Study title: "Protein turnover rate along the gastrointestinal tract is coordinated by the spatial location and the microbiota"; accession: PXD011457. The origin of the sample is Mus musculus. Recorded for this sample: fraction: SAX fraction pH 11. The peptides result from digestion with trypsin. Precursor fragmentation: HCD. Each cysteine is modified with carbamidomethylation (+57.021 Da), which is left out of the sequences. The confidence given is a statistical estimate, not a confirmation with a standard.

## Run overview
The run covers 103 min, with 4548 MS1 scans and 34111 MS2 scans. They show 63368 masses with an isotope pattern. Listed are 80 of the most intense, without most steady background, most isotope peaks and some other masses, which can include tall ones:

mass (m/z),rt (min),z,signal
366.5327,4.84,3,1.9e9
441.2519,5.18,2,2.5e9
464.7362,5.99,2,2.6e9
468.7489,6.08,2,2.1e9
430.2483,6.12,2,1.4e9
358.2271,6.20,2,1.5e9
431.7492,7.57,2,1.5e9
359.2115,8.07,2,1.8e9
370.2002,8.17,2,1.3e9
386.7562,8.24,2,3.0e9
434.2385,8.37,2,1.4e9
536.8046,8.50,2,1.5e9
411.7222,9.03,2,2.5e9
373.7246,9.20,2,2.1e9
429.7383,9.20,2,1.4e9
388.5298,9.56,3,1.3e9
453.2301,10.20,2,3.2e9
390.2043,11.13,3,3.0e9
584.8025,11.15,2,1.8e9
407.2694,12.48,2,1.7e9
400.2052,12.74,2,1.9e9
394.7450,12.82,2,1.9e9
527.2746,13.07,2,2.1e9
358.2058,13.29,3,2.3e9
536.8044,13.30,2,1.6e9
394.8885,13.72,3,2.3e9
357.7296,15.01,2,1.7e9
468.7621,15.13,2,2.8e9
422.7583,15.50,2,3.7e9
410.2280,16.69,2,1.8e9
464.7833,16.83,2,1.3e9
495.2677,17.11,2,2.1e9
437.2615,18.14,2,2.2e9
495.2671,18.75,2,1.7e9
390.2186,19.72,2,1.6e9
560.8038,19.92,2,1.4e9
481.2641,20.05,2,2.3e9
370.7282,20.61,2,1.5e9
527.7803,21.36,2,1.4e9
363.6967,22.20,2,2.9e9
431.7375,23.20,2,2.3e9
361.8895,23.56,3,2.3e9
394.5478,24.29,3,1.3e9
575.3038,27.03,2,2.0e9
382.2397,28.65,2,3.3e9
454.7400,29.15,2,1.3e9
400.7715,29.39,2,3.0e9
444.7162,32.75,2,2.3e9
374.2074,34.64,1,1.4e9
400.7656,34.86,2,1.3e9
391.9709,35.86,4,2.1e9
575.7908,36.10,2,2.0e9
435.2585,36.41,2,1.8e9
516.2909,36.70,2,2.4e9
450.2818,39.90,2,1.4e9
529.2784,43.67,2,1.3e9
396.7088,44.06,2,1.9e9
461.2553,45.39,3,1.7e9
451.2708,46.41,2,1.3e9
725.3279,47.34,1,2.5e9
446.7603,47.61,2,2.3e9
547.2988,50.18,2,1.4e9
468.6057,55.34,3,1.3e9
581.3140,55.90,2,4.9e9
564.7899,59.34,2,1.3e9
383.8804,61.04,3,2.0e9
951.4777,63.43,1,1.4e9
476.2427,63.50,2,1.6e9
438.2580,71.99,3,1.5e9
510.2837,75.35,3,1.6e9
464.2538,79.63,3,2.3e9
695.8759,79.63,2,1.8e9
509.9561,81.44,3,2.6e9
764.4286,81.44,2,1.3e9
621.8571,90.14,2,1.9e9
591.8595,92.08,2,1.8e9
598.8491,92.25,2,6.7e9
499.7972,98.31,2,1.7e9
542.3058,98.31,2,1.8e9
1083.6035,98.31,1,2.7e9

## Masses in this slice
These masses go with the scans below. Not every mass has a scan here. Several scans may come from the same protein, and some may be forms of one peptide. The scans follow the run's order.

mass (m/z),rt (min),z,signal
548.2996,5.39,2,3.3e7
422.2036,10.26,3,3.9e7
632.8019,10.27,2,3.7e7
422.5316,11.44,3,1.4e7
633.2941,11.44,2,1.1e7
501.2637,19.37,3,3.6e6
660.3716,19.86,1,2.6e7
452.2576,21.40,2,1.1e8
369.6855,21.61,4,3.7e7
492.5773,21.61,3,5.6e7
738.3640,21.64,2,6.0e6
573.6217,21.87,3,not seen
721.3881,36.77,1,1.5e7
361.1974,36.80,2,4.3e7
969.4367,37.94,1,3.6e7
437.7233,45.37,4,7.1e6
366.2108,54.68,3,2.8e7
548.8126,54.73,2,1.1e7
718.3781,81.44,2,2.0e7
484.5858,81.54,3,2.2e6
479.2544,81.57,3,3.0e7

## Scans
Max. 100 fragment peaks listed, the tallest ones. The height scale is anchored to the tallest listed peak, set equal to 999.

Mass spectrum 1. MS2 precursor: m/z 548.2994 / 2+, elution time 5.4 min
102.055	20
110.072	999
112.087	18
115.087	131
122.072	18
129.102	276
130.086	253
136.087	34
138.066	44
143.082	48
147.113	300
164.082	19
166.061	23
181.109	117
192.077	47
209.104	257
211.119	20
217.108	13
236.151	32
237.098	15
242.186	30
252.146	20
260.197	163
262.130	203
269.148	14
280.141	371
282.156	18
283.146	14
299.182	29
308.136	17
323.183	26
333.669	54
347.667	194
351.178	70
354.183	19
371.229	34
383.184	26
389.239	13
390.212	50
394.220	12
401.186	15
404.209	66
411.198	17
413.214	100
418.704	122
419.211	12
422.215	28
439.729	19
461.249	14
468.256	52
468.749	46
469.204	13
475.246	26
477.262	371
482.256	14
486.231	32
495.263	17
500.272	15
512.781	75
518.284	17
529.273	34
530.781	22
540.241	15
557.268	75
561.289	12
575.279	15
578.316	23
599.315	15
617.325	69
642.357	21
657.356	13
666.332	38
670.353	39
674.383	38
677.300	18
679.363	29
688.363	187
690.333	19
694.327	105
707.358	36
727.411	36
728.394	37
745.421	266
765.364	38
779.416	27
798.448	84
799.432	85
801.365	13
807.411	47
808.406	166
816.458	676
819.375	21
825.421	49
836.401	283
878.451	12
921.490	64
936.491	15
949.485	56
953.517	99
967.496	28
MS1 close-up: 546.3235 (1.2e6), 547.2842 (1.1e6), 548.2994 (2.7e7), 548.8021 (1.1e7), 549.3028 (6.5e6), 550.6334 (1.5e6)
Best match: AAHAAREELK [99%]
From: Lamin-B2 (Lmnb2, P21619)
Explained peaks: 110.072 -> immonium H, 816.458 -> y7, 280.141 -> b3, 477.262 -> y8++, 147.113 -> y1, 836.401 -> b8, 129.102 -> y1-H2O, 745.421 -> y6, 209.104 -> int. AH, 130.086 -> y1-NH3, 262.130 -> b3-H2O, 808.406 -> a8, 260.197 -> y2, 115.087 -> a2, 418.704 -> b8++, 181.109 -> int. AH-CO, 953.517 -> y8, 799.432 -> y7-NH3, 798.448 -> y7-H2O, 512.781 -> y9++, 351.178 -> b4, 921.490 -> a9, 949.485 -> b9, 468.256 -> y8-H2O++, 143.082 -> b2, 468.749 -> y8-NH3++, 674.383 -> y5, 728.394 -> y6-NH3, 707.358 -> b7, 727.411 -> y6-H2O, 371.229 -> y3-H2O, 486.231 -> int. AREE, 242.186 -> y2-H2O, 679.363 -> a7, 299.182 -> int. AAR, 422.215 -> b5, 475.246 -> b9++, 323.183 -> a4, 578.316 -> b6, 819.375 -> b8-NH3, 252.146 -> a3, 102.055 -> immonium E, 690.333 -> b7-NH3, 354.183 -> b7++, 112.087 -> immonium R-NH3, 518.284 -> y4, 936.491 -> y8-NH3, 500.272 -> y4-H2O, 657.356 -> y5-NH3, 389.239 -> y3, 561.289 -> b6-NH3, 394.220 -> a5

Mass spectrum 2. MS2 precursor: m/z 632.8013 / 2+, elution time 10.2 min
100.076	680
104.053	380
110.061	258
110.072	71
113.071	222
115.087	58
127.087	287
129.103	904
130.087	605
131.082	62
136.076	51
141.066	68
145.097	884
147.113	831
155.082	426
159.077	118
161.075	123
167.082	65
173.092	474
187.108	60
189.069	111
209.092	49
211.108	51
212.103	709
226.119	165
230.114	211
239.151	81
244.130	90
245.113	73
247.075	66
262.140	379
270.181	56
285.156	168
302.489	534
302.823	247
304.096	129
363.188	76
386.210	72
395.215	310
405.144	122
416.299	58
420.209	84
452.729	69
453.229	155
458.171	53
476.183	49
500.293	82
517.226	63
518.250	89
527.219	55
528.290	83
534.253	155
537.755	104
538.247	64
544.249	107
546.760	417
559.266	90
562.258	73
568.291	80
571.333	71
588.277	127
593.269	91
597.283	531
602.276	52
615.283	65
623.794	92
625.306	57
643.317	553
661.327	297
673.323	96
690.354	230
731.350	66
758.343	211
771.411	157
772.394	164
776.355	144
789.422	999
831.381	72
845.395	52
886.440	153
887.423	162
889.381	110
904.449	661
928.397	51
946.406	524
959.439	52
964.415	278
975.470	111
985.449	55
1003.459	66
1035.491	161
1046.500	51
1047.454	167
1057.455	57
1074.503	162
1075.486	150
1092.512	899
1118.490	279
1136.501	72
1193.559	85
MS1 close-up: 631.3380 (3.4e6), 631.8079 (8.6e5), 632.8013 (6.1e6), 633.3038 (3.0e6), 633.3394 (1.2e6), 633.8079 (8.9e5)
Best match: ATGMDVRNGTDK [99%]
From: Caspase-7 (Casp7, P97864)
Explained peaks: 789.422 -> y7, 129.103 -> y1-H2O, 1092.512 -> y10, 145.097 -> a2, 147.113 -> y1, 212.103 -> b3-H2O, 904.449 -> y8, 130.087 -> y1-NH3, 597.283 -> y11++, 173.092 -> b2, 155.082 -> b2-H2O, 546.760 -> y10++, 104.053 -> immonium M, 262.140 -> y2, 395.215 -> y7++, 1118.490 -> b11, 690.354 -> y6, 230.114 -> b3, 772.394 -> y7-NH3, 887.423 -> y8-NH3, 1074.503 -> y10-H2O, 1035.491 -> y9, 771.411 -> y7-H2O, 534.253 -> y5, 886.440 -> y8-H2O, 1075.486 -> y10-NH3, 304.096 -> int. GMD, 588.277 -> y11-H2O++, 161.075 -> int. GM-CO, 405.144 -> int. TGMD, 159.077 -> int. TG, 975.470 -> a10, 189.069 -> int. GM, 537.755 -> y10-H2O++, 673.323 -> y6-NH3, 623.794 -> p-H2O++, 244.130 -> y2-H2O, 518.250 -> y9++, 1193.559 -> y11, 420.209 -> y4, 363.188 -> y3, 245.113 -> y2-NH3, 386.210 -> y7-H2O++, 452.729 -> y8++, 141.066 -> int. TG-H2O, 247.075 -> int. MD, 731.350 -> b7, 1003.459 -> b10, 538.247 -> y10-NH3++, 517.226 -> y5-NH3, 131.082 -> int. TG-CO, 985.449 -> b10-H2O, 458.171 -> b5-H2O, 845.395 -> b8, 476.183 -> b5

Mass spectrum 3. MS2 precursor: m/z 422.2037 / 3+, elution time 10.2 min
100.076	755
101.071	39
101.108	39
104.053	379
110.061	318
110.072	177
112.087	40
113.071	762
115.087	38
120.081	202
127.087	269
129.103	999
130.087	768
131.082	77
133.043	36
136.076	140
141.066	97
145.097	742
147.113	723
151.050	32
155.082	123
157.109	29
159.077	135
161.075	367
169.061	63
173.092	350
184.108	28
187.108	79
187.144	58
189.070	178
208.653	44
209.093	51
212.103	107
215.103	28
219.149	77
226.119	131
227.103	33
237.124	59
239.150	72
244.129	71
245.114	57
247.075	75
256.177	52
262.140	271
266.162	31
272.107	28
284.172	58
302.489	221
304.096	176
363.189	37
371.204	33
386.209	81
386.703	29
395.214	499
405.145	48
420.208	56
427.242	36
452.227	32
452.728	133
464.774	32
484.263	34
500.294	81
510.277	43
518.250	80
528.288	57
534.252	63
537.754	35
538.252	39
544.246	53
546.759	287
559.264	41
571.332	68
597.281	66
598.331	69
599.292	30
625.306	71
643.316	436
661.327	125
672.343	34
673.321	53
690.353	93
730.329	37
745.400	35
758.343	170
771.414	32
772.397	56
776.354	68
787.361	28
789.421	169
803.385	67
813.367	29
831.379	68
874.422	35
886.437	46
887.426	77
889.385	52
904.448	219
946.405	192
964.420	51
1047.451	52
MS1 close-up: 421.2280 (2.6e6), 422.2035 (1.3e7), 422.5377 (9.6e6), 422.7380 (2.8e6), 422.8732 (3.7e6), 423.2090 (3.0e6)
Same neutral mass as scan 2, in a different charge state and at about the same time. Recurring here: that scan's y6, y7, y7++, y8, y8++, y9++, y10++ and y11++.
Best match: ATGMDVRNGTDK [99%]
From: Caspase-7 (Casp7, P97864)
Explained peaks: 129.103 -> y1-H2O, 130.087 -> y1-NH3, 145.097 -> a2, 147.113 -> y1, 395.214 -> y7++, 104.053 -> immonium M, 161.075 -> int. GM-CO, 173.092 -> b2, 546.759 -> y10++, 262.140 -> y2, 904.448 -> y8, 189.070 -> int. GM, 304.096 -> int. GMD, 789.421 -> y7, 159.077 -> int. TG, 452.728 -> y8++, 155.082 -> b2-H2O, 212.103 -> b3-H2O, 141.066 -> int. TG-H2O, 690.353 -> y6, 386.209 -> y7-H2O++, 518.250 -> y9++, 187.108 -> int. DV-CO, 887.426 -> y8-NH3, 131.082 -> int. TG-CO, 247.075 -> int. MD, 244.129 -> y2-H2O, 597.281 -> y11++, 534.252 -> y5, 245.114 -> y2-NH3, 772.397 -> y7-NH3, 420.208 -> y4, 673.321 -> y6-NH3, 256.177 -> int. VR, 405.145 -> int. TGMD, 886.437 -> y8-H2O, 112.087 -> immonium R-NH3, 538.252 -> y10-H2O++ isotope, 101.108 -> immonium K, 363.189 -> y3, 427.242 -> int. VRNG, 537.754 -> y10-H2O++, 672.343 -> y6-H2O, 371.204 -> int. DVR, 771.414 -> y7-H2O, 386.703 -> y7-NH3++, 215.103 -> int. DV

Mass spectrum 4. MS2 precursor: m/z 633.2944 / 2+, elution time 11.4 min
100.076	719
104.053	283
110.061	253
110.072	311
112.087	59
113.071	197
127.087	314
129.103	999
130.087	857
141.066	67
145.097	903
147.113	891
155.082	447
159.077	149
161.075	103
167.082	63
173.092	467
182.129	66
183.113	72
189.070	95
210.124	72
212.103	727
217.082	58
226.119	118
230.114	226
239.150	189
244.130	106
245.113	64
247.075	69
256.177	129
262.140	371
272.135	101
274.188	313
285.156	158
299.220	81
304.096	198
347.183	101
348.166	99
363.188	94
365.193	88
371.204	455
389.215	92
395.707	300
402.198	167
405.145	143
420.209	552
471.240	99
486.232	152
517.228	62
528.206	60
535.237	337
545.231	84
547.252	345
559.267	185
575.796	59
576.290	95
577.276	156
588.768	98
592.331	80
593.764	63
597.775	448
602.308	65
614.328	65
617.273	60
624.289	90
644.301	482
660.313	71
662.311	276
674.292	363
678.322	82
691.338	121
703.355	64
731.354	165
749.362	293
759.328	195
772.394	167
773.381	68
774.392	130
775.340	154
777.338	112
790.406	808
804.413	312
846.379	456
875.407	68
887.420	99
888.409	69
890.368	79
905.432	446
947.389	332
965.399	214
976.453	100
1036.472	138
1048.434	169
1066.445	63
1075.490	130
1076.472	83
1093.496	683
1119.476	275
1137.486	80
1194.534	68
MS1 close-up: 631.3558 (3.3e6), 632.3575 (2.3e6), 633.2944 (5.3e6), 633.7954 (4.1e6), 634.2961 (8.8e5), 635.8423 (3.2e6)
Compared with scan 3, this peptide measures about 0.98 Da heavier. Recurring here: that scan's b2, y1, y2, y3 and y4. Shifted by that mass, divided by the ion's charge: scan 3's y5 to 535.237, y6 to 691.338, y7 to 790.406, y7++ to 395.707, y8 to 905.432.
Best match: ATGMDVRN[Deamidated]GTDK [99%]
From: Caspase-7 (Casp7, P97864)
Explained peaks: 129.103 -> y1-H2O, 145.097 -> a2, 147.113 -> y1, 130.087 -> y1-NH3, 790.406 -> y7, 212.103 -> b3-H2O, 1093.496 -> y10, 420.209 -> y4, 173.092 -> b2, 846.379 -> b8, 371.204 -> int. DVR, 597.775 -> y11++, 155.082 -> b2-H2O, 905.432 -> y8, 262.140 -> y2, 547.252 -> y10++, 535.237 -> y5, 395.707 -> y7++, 104.053 -> immonium M, 1119.476 -> b11, 230.114 -> b3, 304.096 -> int. GMD, 402.198 -> y4-H2O, 772.394 -> y7-H2O, 731.354 -> b7, 486.232 -> int. DVRN[Deamidated], 159.077 -> int. TG, 405.145 -> int. TGMD, 1036.472 -> y9, 1075.490 -> y10-H2O, 256.177 -> int. VR, 691.338 -> y6, 244.130 -> y2-H2O, 161.075 -> int. GM-CO, 272.135 -> int. RN[Deamidated], 887.420 -> y8-H2O, 588.768 -> y11-H2O++, 189.070 -> int. GM, 363.188 -> y3, 624.289 -> p-H2O++, 1076.472 -> y10-NH3, 888.409 -> y8-NH3, 247.075 -> int. MD, 1194.534 -> y11, 773.381 -> y7-NH3, 141.066 -> int. TG-H2O, 245.113 -> y2-NH3, 703.355 -> a7, 517.228 -> y5-H2O, 112.087 -> immonium R-NH3, 217.082 -> int. TD

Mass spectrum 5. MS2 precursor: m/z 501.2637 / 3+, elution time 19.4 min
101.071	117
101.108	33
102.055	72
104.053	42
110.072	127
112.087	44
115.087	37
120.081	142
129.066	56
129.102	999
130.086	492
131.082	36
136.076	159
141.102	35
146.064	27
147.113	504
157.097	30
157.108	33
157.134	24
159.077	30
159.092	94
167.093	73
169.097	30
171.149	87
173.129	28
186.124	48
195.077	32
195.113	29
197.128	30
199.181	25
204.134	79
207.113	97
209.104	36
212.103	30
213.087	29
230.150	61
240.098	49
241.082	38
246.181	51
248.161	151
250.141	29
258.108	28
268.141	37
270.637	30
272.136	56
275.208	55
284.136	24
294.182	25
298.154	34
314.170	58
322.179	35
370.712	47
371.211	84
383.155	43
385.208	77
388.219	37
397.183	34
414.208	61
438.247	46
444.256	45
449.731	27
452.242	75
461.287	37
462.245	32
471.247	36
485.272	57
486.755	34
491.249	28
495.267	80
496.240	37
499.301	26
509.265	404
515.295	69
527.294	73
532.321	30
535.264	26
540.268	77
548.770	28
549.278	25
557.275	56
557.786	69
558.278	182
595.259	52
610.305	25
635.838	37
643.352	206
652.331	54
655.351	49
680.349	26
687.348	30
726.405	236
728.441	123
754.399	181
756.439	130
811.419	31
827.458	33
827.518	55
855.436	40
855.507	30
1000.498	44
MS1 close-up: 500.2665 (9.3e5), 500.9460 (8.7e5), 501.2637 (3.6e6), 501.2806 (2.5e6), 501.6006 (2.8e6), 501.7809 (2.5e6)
Best match: RDARQIYNPPSGK [90%]
From: Apoptosis inhibitor 5 (Api5, O35841)
Explained peaks: 129.102 -> y1-H2O, 147.113 -> y1, 130.086 -> y1-NH3, 509.265 -> b8++, 136.076 -> immonium Y, 101.071 -> immonium Q, 495.267 -> p-H2O+++, 204.134 -> y2, 452.242 -> b7++, 557.786 -> b9++, 314.170 -> b5++, 485.272 -> y5, 272.136 -> b2, 186.124 -> y2-H2O, 370.712 -> b6++, 1000.498 -> b8-NH3, 112.087 -> immonium R-NH3, 388.219 -> y4, 101.108 -> immonium K, 250.141 -> b4++, 610.305 -> b5-NH3, 549.278 -> b9-NH3++
Likely also present: RSTVAQLVK [z=2] - 246.181 -> y2, 444.256 -> b4, 515.295 -> b5, 643.352 -> b6, 756.439 -> b7, 855.507 -> b8

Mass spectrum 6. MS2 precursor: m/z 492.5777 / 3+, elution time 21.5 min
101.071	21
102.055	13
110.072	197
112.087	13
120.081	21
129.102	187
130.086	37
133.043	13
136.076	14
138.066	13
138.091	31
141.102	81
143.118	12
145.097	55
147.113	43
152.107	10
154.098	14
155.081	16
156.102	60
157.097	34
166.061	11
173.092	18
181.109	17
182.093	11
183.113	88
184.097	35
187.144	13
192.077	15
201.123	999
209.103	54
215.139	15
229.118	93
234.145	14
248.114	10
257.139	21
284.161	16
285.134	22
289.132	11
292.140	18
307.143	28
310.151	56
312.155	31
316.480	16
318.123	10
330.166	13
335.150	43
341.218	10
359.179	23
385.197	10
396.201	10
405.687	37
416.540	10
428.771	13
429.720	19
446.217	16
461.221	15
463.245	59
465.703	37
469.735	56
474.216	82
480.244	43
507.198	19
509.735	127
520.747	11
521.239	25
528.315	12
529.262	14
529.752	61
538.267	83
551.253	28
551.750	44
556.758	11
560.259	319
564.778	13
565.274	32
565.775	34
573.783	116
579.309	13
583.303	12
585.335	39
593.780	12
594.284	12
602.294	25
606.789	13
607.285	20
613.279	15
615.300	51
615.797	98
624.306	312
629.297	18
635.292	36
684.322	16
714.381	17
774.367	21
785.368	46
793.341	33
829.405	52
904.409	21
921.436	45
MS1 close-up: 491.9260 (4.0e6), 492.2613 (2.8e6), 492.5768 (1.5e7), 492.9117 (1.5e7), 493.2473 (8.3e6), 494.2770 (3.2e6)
Best match: DLTAHFRGDRCK [99%]
From: Caspase-7 (Casp7, P97864)
Explained peaks: 201.123 -> a2, 560.259 -> y4-H2O, 624.306 -> y10++, 110.072 -> immonium H, 129.102 -> y1-H2O, 573.783 -> y9++, 615.797 -> y10-NH3++, 229.118 -> b2, 538.267 -> b5, 529.752 -> y8-NH3++, 463.245 -> y3, 469.735 -> y7++, 310.151 -> int. TAH, 145.097 -> int. TA-CO, 209.103 -> int. AH, 615.300 -> y10-H2O++, 921.436 -> y7-NH3, 147.113 -> y1, 130.086 -> y1-NH3, 635.292 -> y5, 565.775 -> y9-NH3++ isotope, 565.274 -> y9-NH3++, 312.155 -> b3-H2O, 307.143 -> y2, 285.134 -> int. HF, 257.139 -> int. HF-CO, 120.081 -> immonium F, 774.367 -> y6-NH3, 292.140 -> int. TAH-H2O, 173.092 -> int. TA, 181.109 -> int. AH-CO, 446.217 -> y3-NH3, 155.081 -> int. TA-H2O, 215.139 -> int. LT, 461.221 -> y7-NH3++, 529.262 -> y8-H2O++, 187.144 -> int. LT-CO, 112.087 -> immonium R-NH3, 564.778 -> y9-H2O++, 133.043 -> immonium C(cam), 330.166 -> b3, 289.132 -> y2-H2O, 396.201 -> y6++, 416.540 -> y10+++
Likely also present: GVDEGPNGLK [z=2] - 157.097 -> b2, 528.315 -> y5, 585.335 -> y6, 714.381 -> y7, 829.405 -> y8

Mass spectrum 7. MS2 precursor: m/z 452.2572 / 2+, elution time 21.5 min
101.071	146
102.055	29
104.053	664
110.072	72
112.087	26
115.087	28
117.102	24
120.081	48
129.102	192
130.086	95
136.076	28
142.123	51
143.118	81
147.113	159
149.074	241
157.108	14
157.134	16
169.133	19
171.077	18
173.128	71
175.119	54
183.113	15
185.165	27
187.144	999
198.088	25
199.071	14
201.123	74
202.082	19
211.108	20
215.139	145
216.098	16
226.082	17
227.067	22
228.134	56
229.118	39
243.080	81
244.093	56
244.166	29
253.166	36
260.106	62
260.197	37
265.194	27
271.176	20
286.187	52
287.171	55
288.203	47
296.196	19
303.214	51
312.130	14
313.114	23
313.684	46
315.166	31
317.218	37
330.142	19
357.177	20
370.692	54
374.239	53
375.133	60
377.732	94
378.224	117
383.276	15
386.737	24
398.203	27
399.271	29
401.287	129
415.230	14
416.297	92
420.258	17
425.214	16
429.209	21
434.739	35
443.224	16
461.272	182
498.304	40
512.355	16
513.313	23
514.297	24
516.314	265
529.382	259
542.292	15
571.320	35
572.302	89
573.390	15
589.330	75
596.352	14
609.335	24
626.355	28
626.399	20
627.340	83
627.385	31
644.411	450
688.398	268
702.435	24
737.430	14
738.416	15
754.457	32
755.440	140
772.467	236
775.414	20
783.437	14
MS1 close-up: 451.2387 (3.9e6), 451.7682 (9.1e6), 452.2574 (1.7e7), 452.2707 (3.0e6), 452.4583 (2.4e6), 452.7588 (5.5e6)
Best match: MQDLLRK [99%]
From: Caspase-7 (Casp7, P97864)
Explained peaks: 104.053 -> immonium M, 644.411 -> y5, 529.382 -> y4, 772.467 -> y6, 129.102 -> y1-H2O, 147.113 -> y1, 101.071 -> immonium Q, 755.440 -> y6-NH3, 378.224 -> y6-NH3++, 130.086 -> y1-NH3, 377.732 -> y6-H2O++, 416.297 -> y3, 243.080 -> b2-NH3, 260.106 -> b2, 375.133 -> b3, 370.692 -> b6-NH3++, 286.187 -> y2-NH3, 303.214 -> y2, 498.304 -> int. DLLR, 754.457 -> y6-H2O, 627.385 -> y5-NH3, 399.271 -> y3-NH3, 265.194 -> y4++, 112.087 -> immonium R-NH3, 386.737 -> y6++, 626.399 -> y5-H2O, 357.177 -> int. QDL, 512.355 -> y4-NH3, 383.276 -> int. LLR

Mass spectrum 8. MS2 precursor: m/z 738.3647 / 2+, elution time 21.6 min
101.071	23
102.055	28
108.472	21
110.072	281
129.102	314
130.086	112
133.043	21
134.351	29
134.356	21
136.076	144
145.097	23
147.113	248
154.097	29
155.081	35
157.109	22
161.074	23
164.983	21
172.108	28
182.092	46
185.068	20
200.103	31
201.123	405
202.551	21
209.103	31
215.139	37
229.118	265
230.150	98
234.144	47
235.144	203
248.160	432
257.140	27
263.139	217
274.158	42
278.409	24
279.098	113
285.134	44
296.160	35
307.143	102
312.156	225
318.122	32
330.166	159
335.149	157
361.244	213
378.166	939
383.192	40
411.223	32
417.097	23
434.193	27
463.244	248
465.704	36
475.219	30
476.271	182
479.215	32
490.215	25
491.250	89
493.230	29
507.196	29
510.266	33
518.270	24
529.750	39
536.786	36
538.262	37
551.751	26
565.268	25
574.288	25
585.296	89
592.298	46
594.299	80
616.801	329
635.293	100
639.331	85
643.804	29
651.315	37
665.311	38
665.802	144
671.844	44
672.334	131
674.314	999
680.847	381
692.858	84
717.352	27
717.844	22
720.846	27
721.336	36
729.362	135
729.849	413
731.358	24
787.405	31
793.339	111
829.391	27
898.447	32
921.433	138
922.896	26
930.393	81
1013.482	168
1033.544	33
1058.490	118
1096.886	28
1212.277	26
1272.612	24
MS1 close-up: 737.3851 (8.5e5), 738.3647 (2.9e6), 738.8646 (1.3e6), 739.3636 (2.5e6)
Same neutral mass as scan 6, at another charge and at about the same time. Recurring here: scan 6's b2, b3, b5, y1, y2, y3 and y5.
Best match: DLTAHFRGDRCK [99%]
From: Caspase-7 (Casp7, P97864)
Explained peaks: 729.849 -> p-NH3++, 201.123 -> a2, 680.847 -> y11++, 129.102 -> y1-H2O, 110.072 -> immonium H, 229.118 -> b2, 463.244 -> y3, 147.113 -> y1, 312.156 -> b3-H2O, 1013.482 -> b9, 330.166 -> b3, 921.433 -> y7-NH3, 729.362 -> p-H2O++, 672.334 -> y11-NH3++, 1058.490 -> y8-NH3, 130.086 -> y1-NH3, 307.143 -> y2, 635.293 -> y5, 585.296 -> b10++, 671.844 -> y11-H2O++, 383.192 -> b4-H2O, 529.750 -> y8-NH3++, 665.311 -> b11++, 538.262 -> b5, 510.266 -> a5, 898.447 -> b8, 565.268 -> y9-NH3++, 133.043 -> immonium C(cam)

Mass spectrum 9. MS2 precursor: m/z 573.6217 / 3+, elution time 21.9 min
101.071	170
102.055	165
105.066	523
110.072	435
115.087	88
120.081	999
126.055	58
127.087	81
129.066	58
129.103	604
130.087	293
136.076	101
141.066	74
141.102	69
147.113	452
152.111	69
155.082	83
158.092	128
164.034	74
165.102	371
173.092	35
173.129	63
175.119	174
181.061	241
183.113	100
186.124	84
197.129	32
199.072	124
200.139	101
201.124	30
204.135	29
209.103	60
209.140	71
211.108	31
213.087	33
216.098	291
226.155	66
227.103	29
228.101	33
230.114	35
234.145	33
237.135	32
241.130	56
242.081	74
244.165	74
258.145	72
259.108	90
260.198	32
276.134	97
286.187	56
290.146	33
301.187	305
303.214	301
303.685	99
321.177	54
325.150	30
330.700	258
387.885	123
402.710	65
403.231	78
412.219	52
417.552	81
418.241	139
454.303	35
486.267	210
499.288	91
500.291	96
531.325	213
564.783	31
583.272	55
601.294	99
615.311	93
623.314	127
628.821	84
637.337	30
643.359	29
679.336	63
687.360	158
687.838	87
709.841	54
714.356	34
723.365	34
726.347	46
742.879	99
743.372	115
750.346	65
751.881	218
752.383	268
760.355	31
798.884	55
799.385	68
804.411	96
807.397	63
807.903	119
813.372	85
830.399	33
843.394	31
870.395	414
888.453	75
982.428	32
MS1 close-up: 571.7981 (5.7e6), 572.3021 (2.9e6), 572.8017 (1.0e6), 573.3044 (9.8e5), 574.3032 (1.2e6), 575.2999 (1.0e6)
Best match: SQETRIDGGNELDRK isolated at M+1 [99%]
From: Lipopolysaccharide-responsive and beige-like anchor protein (Lrba, Q9ESE1)
Explained peaks: 129.103 -> y1-H2O, 147.113 -> y1, 870.395 -> b8-NH3, 303.214 -> y2, 130.087 -> y1-NH3, 216.098 -> b2, 752.383 -> y13++ isotope, 751.881 -> y13++, 531.325 -> y4, 486.267 -> int. TRID, 101.071 -> immonium Q, 102.055 -> immonium E, 687.360 -> y12++, 418.241 -> y3, 199.072 -> b2-NH3, 807.903 -> y14-NH3++ isotope, 743.372 -> y13-NH3++, 742.879 -> y13-H2O++, 813.372 -> b7-NH3, 888.453 -> y8, 152.111 -> y2++, 807.397 -> y14-NH3++, 286.187 -> y2-NH3, 830.399 -> b7

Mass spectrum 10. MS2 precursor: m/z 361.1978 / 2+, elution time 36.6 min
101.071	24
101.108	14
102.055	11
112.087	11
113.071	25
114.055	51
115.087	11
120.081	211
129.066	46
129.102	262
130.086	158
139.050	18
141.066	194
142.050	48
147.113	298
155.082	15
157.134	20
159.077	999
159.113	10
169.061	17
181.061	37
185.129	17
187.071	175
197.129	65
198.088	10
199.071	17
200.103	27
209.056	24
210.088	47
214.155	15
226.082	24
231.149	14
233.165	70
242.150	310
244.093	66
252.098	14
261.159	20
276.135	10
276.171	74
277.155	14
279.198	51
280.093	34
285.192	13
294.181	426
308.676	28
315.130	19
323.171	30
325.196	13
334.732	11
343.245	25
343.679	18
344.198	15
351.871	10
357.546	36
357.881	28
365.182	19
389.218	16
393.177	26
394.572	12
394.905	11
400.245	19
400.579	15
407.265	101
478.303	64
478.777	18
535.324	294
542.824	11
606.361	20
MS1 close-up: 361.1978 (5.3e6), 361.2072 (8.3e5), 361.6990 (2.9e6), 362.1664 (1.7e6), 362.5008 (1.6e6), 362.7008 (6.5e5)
Best match: DAGALFK [99%]
From: Caspase-7 (Casp7, P97864)
Explained peaks: 159.077 -> a2, 294.181 -> y2, 242.150 -> int. GAL, 147.113 -> y1, 535.324 -> y5, 129.102 -> y1-H2O, 120.081 -> immonium F, 187.071 -> b2, 130.086 -> y1-NH3, 407.265 -> y3, 276.171 -> y2-H2O, 233.165 -> int. LF-CO, 244.093 -> b3, 478.303 -> y4, 129.066 -> int. AG, 200.103 -> int. AGA, 226.082 -> b3-H2O, 101.071 -> int. AG-CO, 261.159 -> int. LF, 157.134 -> int. AL-CO, 606.361 -> y6, 315.130 -> b4, 169.061 -> b2-H2O, 185.129 -> int. AL, 389.218 -> int. GALF, 277.155 -> y2-NH3, 101.108 -> immonium K

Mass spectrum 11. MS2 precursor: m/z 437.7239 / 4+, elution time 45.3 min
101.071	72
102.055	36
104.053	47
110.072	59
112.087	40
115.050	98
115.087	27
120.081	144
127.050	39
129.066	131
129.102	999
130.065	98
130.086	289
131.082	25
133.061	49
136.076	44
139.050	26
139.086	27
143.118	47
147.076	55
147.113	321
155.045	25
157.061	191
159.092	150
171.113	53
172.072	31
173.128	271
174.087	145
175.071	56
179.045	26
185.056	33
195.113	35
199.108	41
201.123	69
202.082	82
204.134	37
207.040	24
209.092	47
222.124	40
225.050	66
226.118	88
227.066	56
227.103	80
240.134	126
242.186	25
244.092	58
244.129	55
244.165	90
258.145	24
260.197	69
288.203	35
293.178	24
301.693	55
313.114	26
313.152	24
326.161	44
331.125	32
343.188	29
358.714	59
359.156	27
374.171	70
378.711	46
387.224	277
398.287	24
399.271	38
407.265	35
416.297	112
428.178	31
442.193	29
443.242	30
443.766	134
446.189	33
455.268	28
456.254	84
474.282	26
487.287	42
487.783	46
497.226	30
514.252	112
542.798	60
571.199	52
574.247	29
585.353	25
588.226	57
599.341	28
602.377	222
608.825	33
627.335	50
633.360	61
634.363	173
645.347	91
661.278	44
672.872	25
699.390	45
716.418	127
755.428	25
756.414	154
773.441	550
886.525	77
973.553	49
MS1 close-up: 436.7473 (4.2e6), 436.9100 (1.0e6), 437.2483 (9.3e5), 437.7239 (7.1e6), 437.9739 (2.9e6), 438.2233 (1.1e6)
Best match: NSSDKDQSLGNWRIK [99%]
From: Lamin-B2 (Lmnb2, P21619)
Explained peaks: 129.102 -> y1-H2O, 773.441 -> y6, 147.113 -> y1, 130.086 -> y1-NH3, 387.224 -> y6++, 602.377 -> y4, 756.414 -> y6-NH3, 159.092 -> immonium W, 174.087 -> a2, 443.766 -> y7++, 716.418 -> y5, 240.134 -> int. SLG-H2O, 416.297 -> y3, 514.252 -> int. GNWR, 202.082 -> b2, 886.525 -> y7, 101.071 -> immonium Q, 260.197 -> y2, 542.798 -> y9-NH3++, 358.714 -> y5++, 301.693 -> y4++, 973.553 -> y8, 378.711 -> y6-NH3++, 699.390 -> y5-NH3, 487.287 -> y8++, 112.087 -> immonium R-NH3, 399.271 -> y3-NH3, 446.189 -> int. SDKD, 185.056 -> b2-NH3, 608.825 -> y10++, 331.125 -> int. DQS, 359.156 -> int. DKD, 313.114 -> int. DQS-H2O, 242.186 -> y2-H2O, 672.872 -> y11++, 585.353 -> y4-NH3, 398.287 -> y3-H2O, 258.145 -> int. SLG, 293.178 -> y4-NH3++

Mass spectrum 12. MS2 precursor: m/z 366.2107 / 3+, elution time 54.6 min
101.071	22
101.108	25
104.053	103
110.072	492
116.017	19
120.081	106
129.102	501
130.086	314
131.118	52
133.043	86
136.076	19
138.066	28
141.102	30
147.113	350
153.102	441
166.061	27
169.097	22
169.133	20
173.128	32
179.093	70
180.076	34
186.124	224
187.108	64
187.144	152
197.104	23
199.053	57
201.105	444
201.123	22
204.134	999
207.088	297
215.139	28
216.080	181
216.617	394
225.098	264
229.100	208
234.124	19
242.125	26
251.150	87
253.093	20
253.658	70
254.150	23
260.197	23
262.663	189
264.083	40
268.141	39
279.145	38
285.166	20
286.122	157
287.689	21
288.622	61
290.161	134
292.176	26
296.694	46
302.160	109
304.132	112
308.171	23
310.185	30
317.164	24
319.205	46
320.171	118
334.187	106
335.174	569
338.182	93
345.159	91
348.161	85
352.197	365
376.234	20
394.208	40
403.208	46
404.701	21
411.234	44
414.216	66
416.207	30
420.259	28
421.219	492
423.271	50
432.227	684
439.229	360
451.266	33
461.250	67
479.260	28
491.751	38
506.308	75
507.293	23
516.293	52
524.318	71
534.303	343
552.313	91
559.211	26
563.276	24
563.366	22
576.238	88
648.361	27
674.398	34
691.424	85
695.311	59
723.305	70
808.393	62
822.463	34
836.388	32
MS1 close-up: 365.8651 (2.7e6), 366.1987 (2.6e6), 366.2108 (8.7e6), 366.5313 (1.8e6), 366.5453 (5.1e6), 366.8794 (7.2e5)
Best match: TIHSLIPMGK [99%]
From: Lipopolysaccharide-responsive and beige-like anchor protein (Lrba, Q9ESE1)
Explained peaks: 204.134 -> y2, 432.227 -> y4, 335.174 -> y3, 129.102 -> y1-H2O, 110.072 -> immonium H, 421.219 -> b4-H2O, 201.105 -> int. PM-CO, 216.617 -> y4++, 352.197 -> b3, 439.229 -> b4, 147.113 -> y1, 534.303 -> b5-H2O, 130.086 -> y1-NH3, 207.088 -> int. HS-H2O, 225.098 -> int. HS, 186.124 -> y2-H2O, 229.100 -> int. PM, 286.122 -> int. PMG, 187.144 -> a2, 320.171 -> int. IHS-H2O, 334.187 -> b3-H2O, 104.053 -> immonium M, 338.182 -> int. IHS, 552.313 -> b5, 251.150 -> int. IH, 524.318 -> a5, 414.216 -> y4-H2O, 187.108 -> y2-NH3, 411.234 -> a4, 451.266 -> int. IHSL, 173.128 -> int. SL-CO, 215.139 -> b2, 101.108 -> immonium K, 317.164 -> y3-H2O, 197.104 -> int. HS-CO, 201.123 -> int. SL
Likely also present: ICMQRFIK [z=3] - 260.197 -> y2, 563.366 -> y4, 691.424 -> y5, 822.463 -> y6, 836.388 -> b6

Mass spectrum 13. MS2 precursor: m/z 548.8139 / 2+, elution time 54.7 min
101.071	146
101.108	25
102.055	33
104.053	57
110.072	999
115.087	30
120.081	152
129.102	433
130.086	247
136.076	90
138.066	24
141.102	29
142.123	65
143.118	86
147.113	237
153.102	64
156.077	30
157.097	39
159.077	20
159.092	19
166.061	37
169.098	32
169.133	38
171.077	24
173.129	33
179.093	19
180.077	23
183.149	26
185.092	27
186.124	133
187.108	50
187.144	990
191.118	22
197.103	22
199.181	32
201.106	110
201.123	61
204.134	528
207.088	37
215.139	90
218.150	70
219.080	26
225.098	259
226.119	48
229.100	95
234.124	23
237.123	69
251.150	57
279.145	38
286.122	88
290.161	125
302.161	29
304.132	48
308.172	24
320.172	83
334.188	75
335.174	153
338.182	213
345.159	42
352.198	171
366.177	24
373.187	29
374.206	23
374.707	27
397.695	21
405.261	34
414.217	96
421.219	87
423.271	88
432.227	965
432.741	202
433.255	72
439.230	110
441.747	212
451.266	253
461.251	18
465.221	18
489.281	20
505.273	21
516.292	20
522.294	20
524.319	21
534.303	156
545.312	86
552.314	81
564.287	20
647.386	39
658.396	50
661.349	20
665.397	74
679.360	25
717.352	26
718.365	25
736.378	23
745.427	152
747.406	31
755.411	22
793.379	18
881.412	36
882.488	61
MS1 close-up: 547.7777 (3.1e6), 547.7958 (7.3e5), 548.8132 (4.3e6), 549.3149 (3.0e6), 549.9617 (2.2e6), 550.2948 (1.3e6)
Same neutral mass as scan 12, at another charge and at about the same time. The peaks in common include scan 12's b2, b3, b4, b5, y1, y2, y3 and y4.
Best match: TIHSLIPMGK [99%]
From: Lipopolysaccharide-responsive and beige-like anchor protein (Lrba, Q9ESE1)
Explained peaks: 110.072 -> immonium H, 187.144 -> a2, 432.227 -> y4, 204.134 -> y2, 129.102 -> y1-H2O, 225.098 -> int. HS, 451.266 -> int. IHSL, 130.086 -> y1-NH3, 147.113 -> y1, 338.182 -> int. IHS, 441.747 -> y8++, 432.741 -> y8-H2O++, 352.198 -> b3, 534.303 -> b5-H2O, 335.174 -> y3, 745.427 -> y7, 186.124 -> y2-H2O, 439.230 -> b4, 201.106 -> int. PM-CO, 414.217 -> y4-H2O, 229.100 -> int. PM, 215.139 -> b2, 286.122 -> int. PMG, 421.219 -> b4-H2O, 545.312 -> y5, 320.172 -> int. IHS-H2O, 552.314 -> b5, 334.188 -> b3-H2O, 665.397 -> b6, 201.123 -> int. SL, 882.488 -> y8, 104.053 -> immonium M, 251.150 -> int. IH, 658.396 -> y6, 187.108 -> y2-NH3, 647.386 -> b6-H2O, 207.088 -> int. HS-H2O, 173.129 -> int. SL-CO, 101.108 -> immonium K, 197.103 -> int. HS-CO, 524.319 -> a5, 489.281 -> y9-H2O++

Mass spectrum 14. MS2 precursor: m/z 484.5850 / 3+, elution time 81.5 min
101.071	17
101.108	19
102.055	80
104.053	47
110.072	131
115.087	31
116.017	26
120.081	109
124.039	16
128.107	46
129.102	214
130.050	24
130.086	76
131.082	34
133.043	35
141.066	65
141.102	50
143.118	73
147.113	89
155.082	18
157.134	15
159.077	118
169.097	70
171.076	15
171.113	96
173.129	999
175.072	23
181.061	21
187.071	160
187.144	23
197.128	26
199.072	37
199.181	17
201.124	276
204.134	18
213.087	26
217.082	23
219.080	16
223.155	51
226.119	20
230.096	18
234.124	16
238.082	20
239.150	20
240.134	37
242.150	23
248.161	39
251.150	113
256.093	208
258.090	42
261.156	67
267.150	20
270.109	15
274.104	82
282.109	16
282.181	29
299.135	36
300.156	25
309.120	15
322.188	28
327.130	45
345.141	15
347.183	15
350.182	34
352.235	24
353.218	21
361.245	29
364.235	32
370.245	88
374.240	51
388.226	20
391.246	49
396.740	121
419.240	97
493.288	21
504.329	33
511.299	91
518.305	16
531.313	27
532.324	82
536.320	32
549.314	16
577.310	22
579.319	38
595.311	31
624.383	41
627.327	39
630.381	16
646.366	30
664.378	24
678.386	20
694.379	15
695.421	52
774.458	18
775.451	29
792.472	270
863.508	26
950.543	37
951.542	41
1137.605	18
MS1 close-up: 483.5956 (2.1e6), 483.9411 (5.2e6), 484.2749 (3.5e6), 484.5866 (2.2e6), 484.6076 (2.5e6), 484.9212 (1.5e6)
Best match: KQIPCM[Oxidation]VSMLTK [45%] / KQIPCMVSM[Oxidation]LTK [45%]
Too few site-determining ions to place the modification firmly.
From: Caspase-7 (Casp7, P97864)
Explained peaks under the best match: 129.102 -> y1-H2O, 120.081 -> b2-H2O++, 147.113 -> y1, 370.245 -> b3, 130.086 -> y1-NH3, 104.053 -> immonium M, 627.327 -> b5, 248.161 -> y2, 579.319 -> y5, 240.134 -> b2-NH3, 133.043 -> immonium C(cam), 361.245 -> y3, 352.235 -> b3-H2O, 353.218 -> b3-NH3, 239.150 -> b2-H2O, 678.386 -> y6, 101.108 -> a1, 101.071 -> immonium Q
Likely also present: SLLGESAPALHLNK [z=3] - 201.124 -> b2, 261.156 -> y2, 374.240 -> y3, 511.299 -> y4, 624.383 -> y5, 695.421 -> y6, 792.472 -> y7, 863.508 -> y8, 950.543 -> y9

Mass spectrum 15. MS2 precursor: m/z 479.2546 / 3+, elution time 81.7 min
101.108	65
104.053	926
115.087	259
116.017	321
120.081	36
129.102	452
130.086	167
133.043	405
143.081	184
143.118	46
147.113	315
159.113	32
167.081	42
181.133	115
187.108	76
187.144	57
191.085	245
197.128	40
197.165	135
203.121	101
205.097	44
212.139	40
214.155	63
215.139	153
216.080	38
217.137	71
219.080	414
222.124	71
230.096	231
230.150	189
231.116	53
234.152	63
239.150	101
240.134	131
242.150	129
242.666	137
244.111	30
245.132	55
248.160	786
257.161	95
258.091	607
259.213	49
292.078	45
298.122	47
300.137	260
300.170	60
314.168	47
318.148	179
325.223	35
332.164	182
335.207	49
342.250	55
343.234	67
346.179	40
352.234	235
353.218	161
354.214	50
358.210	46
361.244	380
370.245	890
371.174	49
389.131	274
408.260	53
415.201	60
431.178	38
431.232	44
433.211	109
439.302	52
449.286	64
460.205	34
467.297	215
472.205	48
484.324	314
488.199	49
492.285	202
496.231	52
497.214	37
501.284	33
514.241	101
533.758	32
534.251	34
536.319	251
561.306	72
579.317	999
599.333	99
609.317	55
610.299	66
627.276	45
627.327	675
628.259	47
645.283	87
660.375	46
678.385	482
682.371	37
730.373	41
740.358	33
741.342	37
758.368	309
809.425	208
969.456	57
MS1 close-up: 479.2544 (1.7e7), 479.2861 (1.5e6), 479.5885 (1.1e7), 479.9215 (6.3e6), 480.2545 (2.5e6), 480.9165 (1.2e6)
Best match: KQIPCMVSMLTK [99%]
From: Caspase-7 (Casp7, P97864)
Explained peaks: 579.317 -> y5, 104.053 -> immonium M, 370.245 -> b3, 248.160 -> y2, 627.327 -> b5, 258.091 -> int. PC, 678.385 -> y6, 129.102 -> y1-H2O, 219.080 -> int. SM, 133.043 -> immonium C(cam), 361.244 -> y3, 147.113 -> y1, 758.368 -> b6, 389.131 -> int. PCM, 300.137 -> int. MVS-H2O, 191.085 -> int. SM-CO, 352.234 -> b3-H2O, 230.096 -> int. PC-CO, 467.297 -> b4, 809.425 -> y7, 492.285 -> y4, 230.150 -> y2-H2O, 332.164 -> int. SML, 318.148 -> int. MVS, 130.086 -> y1-NH3, 353.218 -> b3-NH3, 215.139 -> int. LT, 240.134 -> b2-NH3, 242.150 -> int. QI, 433.211 -> int. SMLT, 203.121 -> int. MV-CO, 239.150 -> b2-H2O, 599.333 -> a5, 257.161 -> b2, 187.108 -> int. VS, 561.306 -> y5-H2O, 217.137 -> int. ML-CO, 343.234 -> y3-H2O, 610.299 -> b5-NH3, 101.108 -> a1, 449.286 -> b4-H2O, 234.152 -> b4++, 214.155 -> int. QI-CO, 187.144 -> int. LT-CO, 969.456 -> y8, 609.317 -> b5-H2O, 342.250 -> a3, 245.132 -> int. ML, 231.116 -> int. MV, 439.302 -> a4, 488.199 -> int. PCMV, 371.174 -> b6-NH3++, 314.168 -> b5++, 660.375 -> y6-H2O, 292.078 -> int. CM, 431.232 -> int. VSML, 730.373 -> a6, 197.128 -> int. LT-H2O, 346.179 -> int. MLT, 741.342 -> b6-NH3, 120.081 -> b2-H2O++, 740.358 -> b6-H2O, 533.758 -> y9++, 159.113 -> int. VS-CO

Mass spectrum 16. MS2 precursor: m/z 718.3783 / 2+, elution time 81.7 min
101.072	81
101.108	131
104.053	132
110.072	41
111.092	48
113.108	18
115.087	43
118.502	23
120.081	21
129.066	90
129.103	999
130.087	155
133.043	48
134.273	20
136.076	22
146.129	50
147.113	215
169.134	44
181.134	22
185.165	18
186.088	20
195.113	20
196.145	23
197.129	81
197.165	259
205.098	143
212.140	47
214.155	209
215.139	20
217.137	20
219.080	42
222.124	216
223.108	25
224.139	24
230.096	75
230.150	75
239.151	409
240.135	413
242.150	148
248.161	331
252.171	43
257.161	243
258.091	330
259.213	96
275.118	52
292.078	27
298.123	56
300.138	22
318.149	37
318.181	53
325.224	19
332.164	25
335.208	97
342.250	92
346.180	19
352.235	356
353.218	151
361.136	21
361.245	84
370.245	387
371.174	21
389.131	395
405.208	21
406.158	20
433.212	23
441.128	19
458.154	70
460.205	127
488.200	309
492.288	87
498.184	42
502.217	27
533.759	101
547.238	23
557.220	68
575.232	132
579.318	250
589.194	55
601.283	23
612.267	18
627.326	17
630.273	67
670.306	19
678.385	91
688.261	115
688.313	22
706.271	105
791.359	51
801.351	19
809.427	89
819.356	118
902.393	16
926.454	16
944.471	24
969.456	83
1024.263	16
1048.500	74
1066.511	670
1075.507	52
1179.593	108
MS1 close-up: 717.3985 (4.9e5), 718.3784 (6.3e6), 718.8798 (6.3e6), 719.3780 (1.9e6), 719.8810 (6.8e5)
Same neutral mass as scan 15, at another charge and at about the same time. Recurring here: that scan's y2, y3, y4, y5, y6, y7, y8 and y9++.
Best match: KQIPCMVSMLTK [99%]
From: Caspase-7 (Casp7, P97864)
Explained peaks: 129.103 -> y1-H2O, 1066.511 -> y9, 240.135 -> b2-NH3, 239.151 -> b2-H2O, 389.131 -> int. PCM, 370.245 -> b3, 352.235 -> b3-H2O, 248.161 -> y2, 258.091 -> int. PC, 488.200 -> int. PCMV, 579.318 -> y5, 257.161 -> b2, 147.113 -> y1, 214.155 -> int. QI-CO, 130.087 -> y1-NH3, 353.218 -> b3-NH3, 242.150 -> int. QI, 575.232 -> int. PCMVS, 104.053 -> immonium M, 101.108 -> a1, 1179.593 -> y10, 706.271 -> int. PCMVSM, 533.759 -> y9++, 342.250 -> a3, 678.385 -> y6, 809.427 -> y7, 492.288 -> y4, 361.245 -> y3, 969.456 -> y8, 197.129 -> int. LT-H2O, 101.072 -> immonium Q, 230.150 -> y2-H2O, 230.096 -> int. PC-CO, 1048.500 -> y9-H2O, 1075.507 -> b9, 133.043 -> immonium C(cam), 219.080 -> int. SM, 318.149 -> int. MVS, 292.078 -> int. CM, 502.217 -> int. IPCM, 332.164 -> int. SML, 944.471 -> b8, 433.212 -> int. SMLT, 300.138 -> int. MVS-H2O, 371.174 -> b6-NH3++, 215.139 -> int. LT, 346.180 -> int. MLT, 627.326 -> b5, 926.454 -> b8-H2O

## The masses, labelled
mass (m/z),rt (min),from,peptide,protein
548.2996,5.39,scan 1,AAHAAREELK,Lmnb2
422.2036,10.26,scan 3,ATGMDVRNGTDK,Casp7
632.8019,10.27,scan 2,ATGMDVRNGTDK,Casp7
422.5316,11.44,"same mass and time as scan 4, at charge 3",ATGMDVRN[Deamidated]GTDK,Casp7
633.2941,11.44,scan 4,ATGMDVRN[Deamidated]GTDK,Casp7
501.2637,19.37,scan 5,RDARQIYNPPSGK,Api5
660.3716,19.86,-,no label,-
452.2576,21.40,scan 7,MQDLLRK,Casp7
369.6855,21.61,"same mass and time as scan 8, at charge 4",DLTAHFRGDRCK,Casp7
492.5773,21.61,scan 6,DLTAHFRGDRCK,Casp7
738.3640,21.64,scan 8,DLTAHFRGDRCK,Casp7
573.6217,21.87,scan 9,SQETRIDGGNELDRK isolated at M+1,Lrba
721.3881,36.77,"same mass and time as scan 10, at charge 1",DAGALFK,Casp7
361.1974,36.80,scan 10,DAGALFK,Casp7
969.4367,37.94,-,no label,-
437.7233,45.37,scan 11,NSSDKDQSLGNWRIK,Lmnb2
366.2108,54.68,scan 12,TIHSLIPMGK,Lrba
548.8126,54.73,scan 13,TIHSLIPMGK,Lrba
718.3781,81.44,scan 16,KQIPCMVSMLTK,Casp7
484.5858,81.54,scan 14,KQIPCM[Oxidation]VSMLTK (site uncertain),Casp7
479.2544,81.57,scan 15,KQIPCMVSMLTK,Casp7

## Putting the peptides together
- Scans 1 and 11: 2 peptides of Lamin-B2 (Lmnb2, P21619). These scans cover residues 277-286 and 466-480 of its 596 residues.
- Scans 2, 3, 4, 6, 7, 8, 10, 14, 15 and 16: 5 peptides of Caspase-7 (Casp7, P97864). These scans cover residues 81-99, 119-125, 161-172 and 286-297 of its 303 residues.
- Scans 9, 12 and 13: 2 peptides of Lipopolysaccharide-responsive and beige-like anchor protein (Lrba, Q9ESE1). These scans cover residues 1473-1482 and 1654-1668 of its 2856 residues.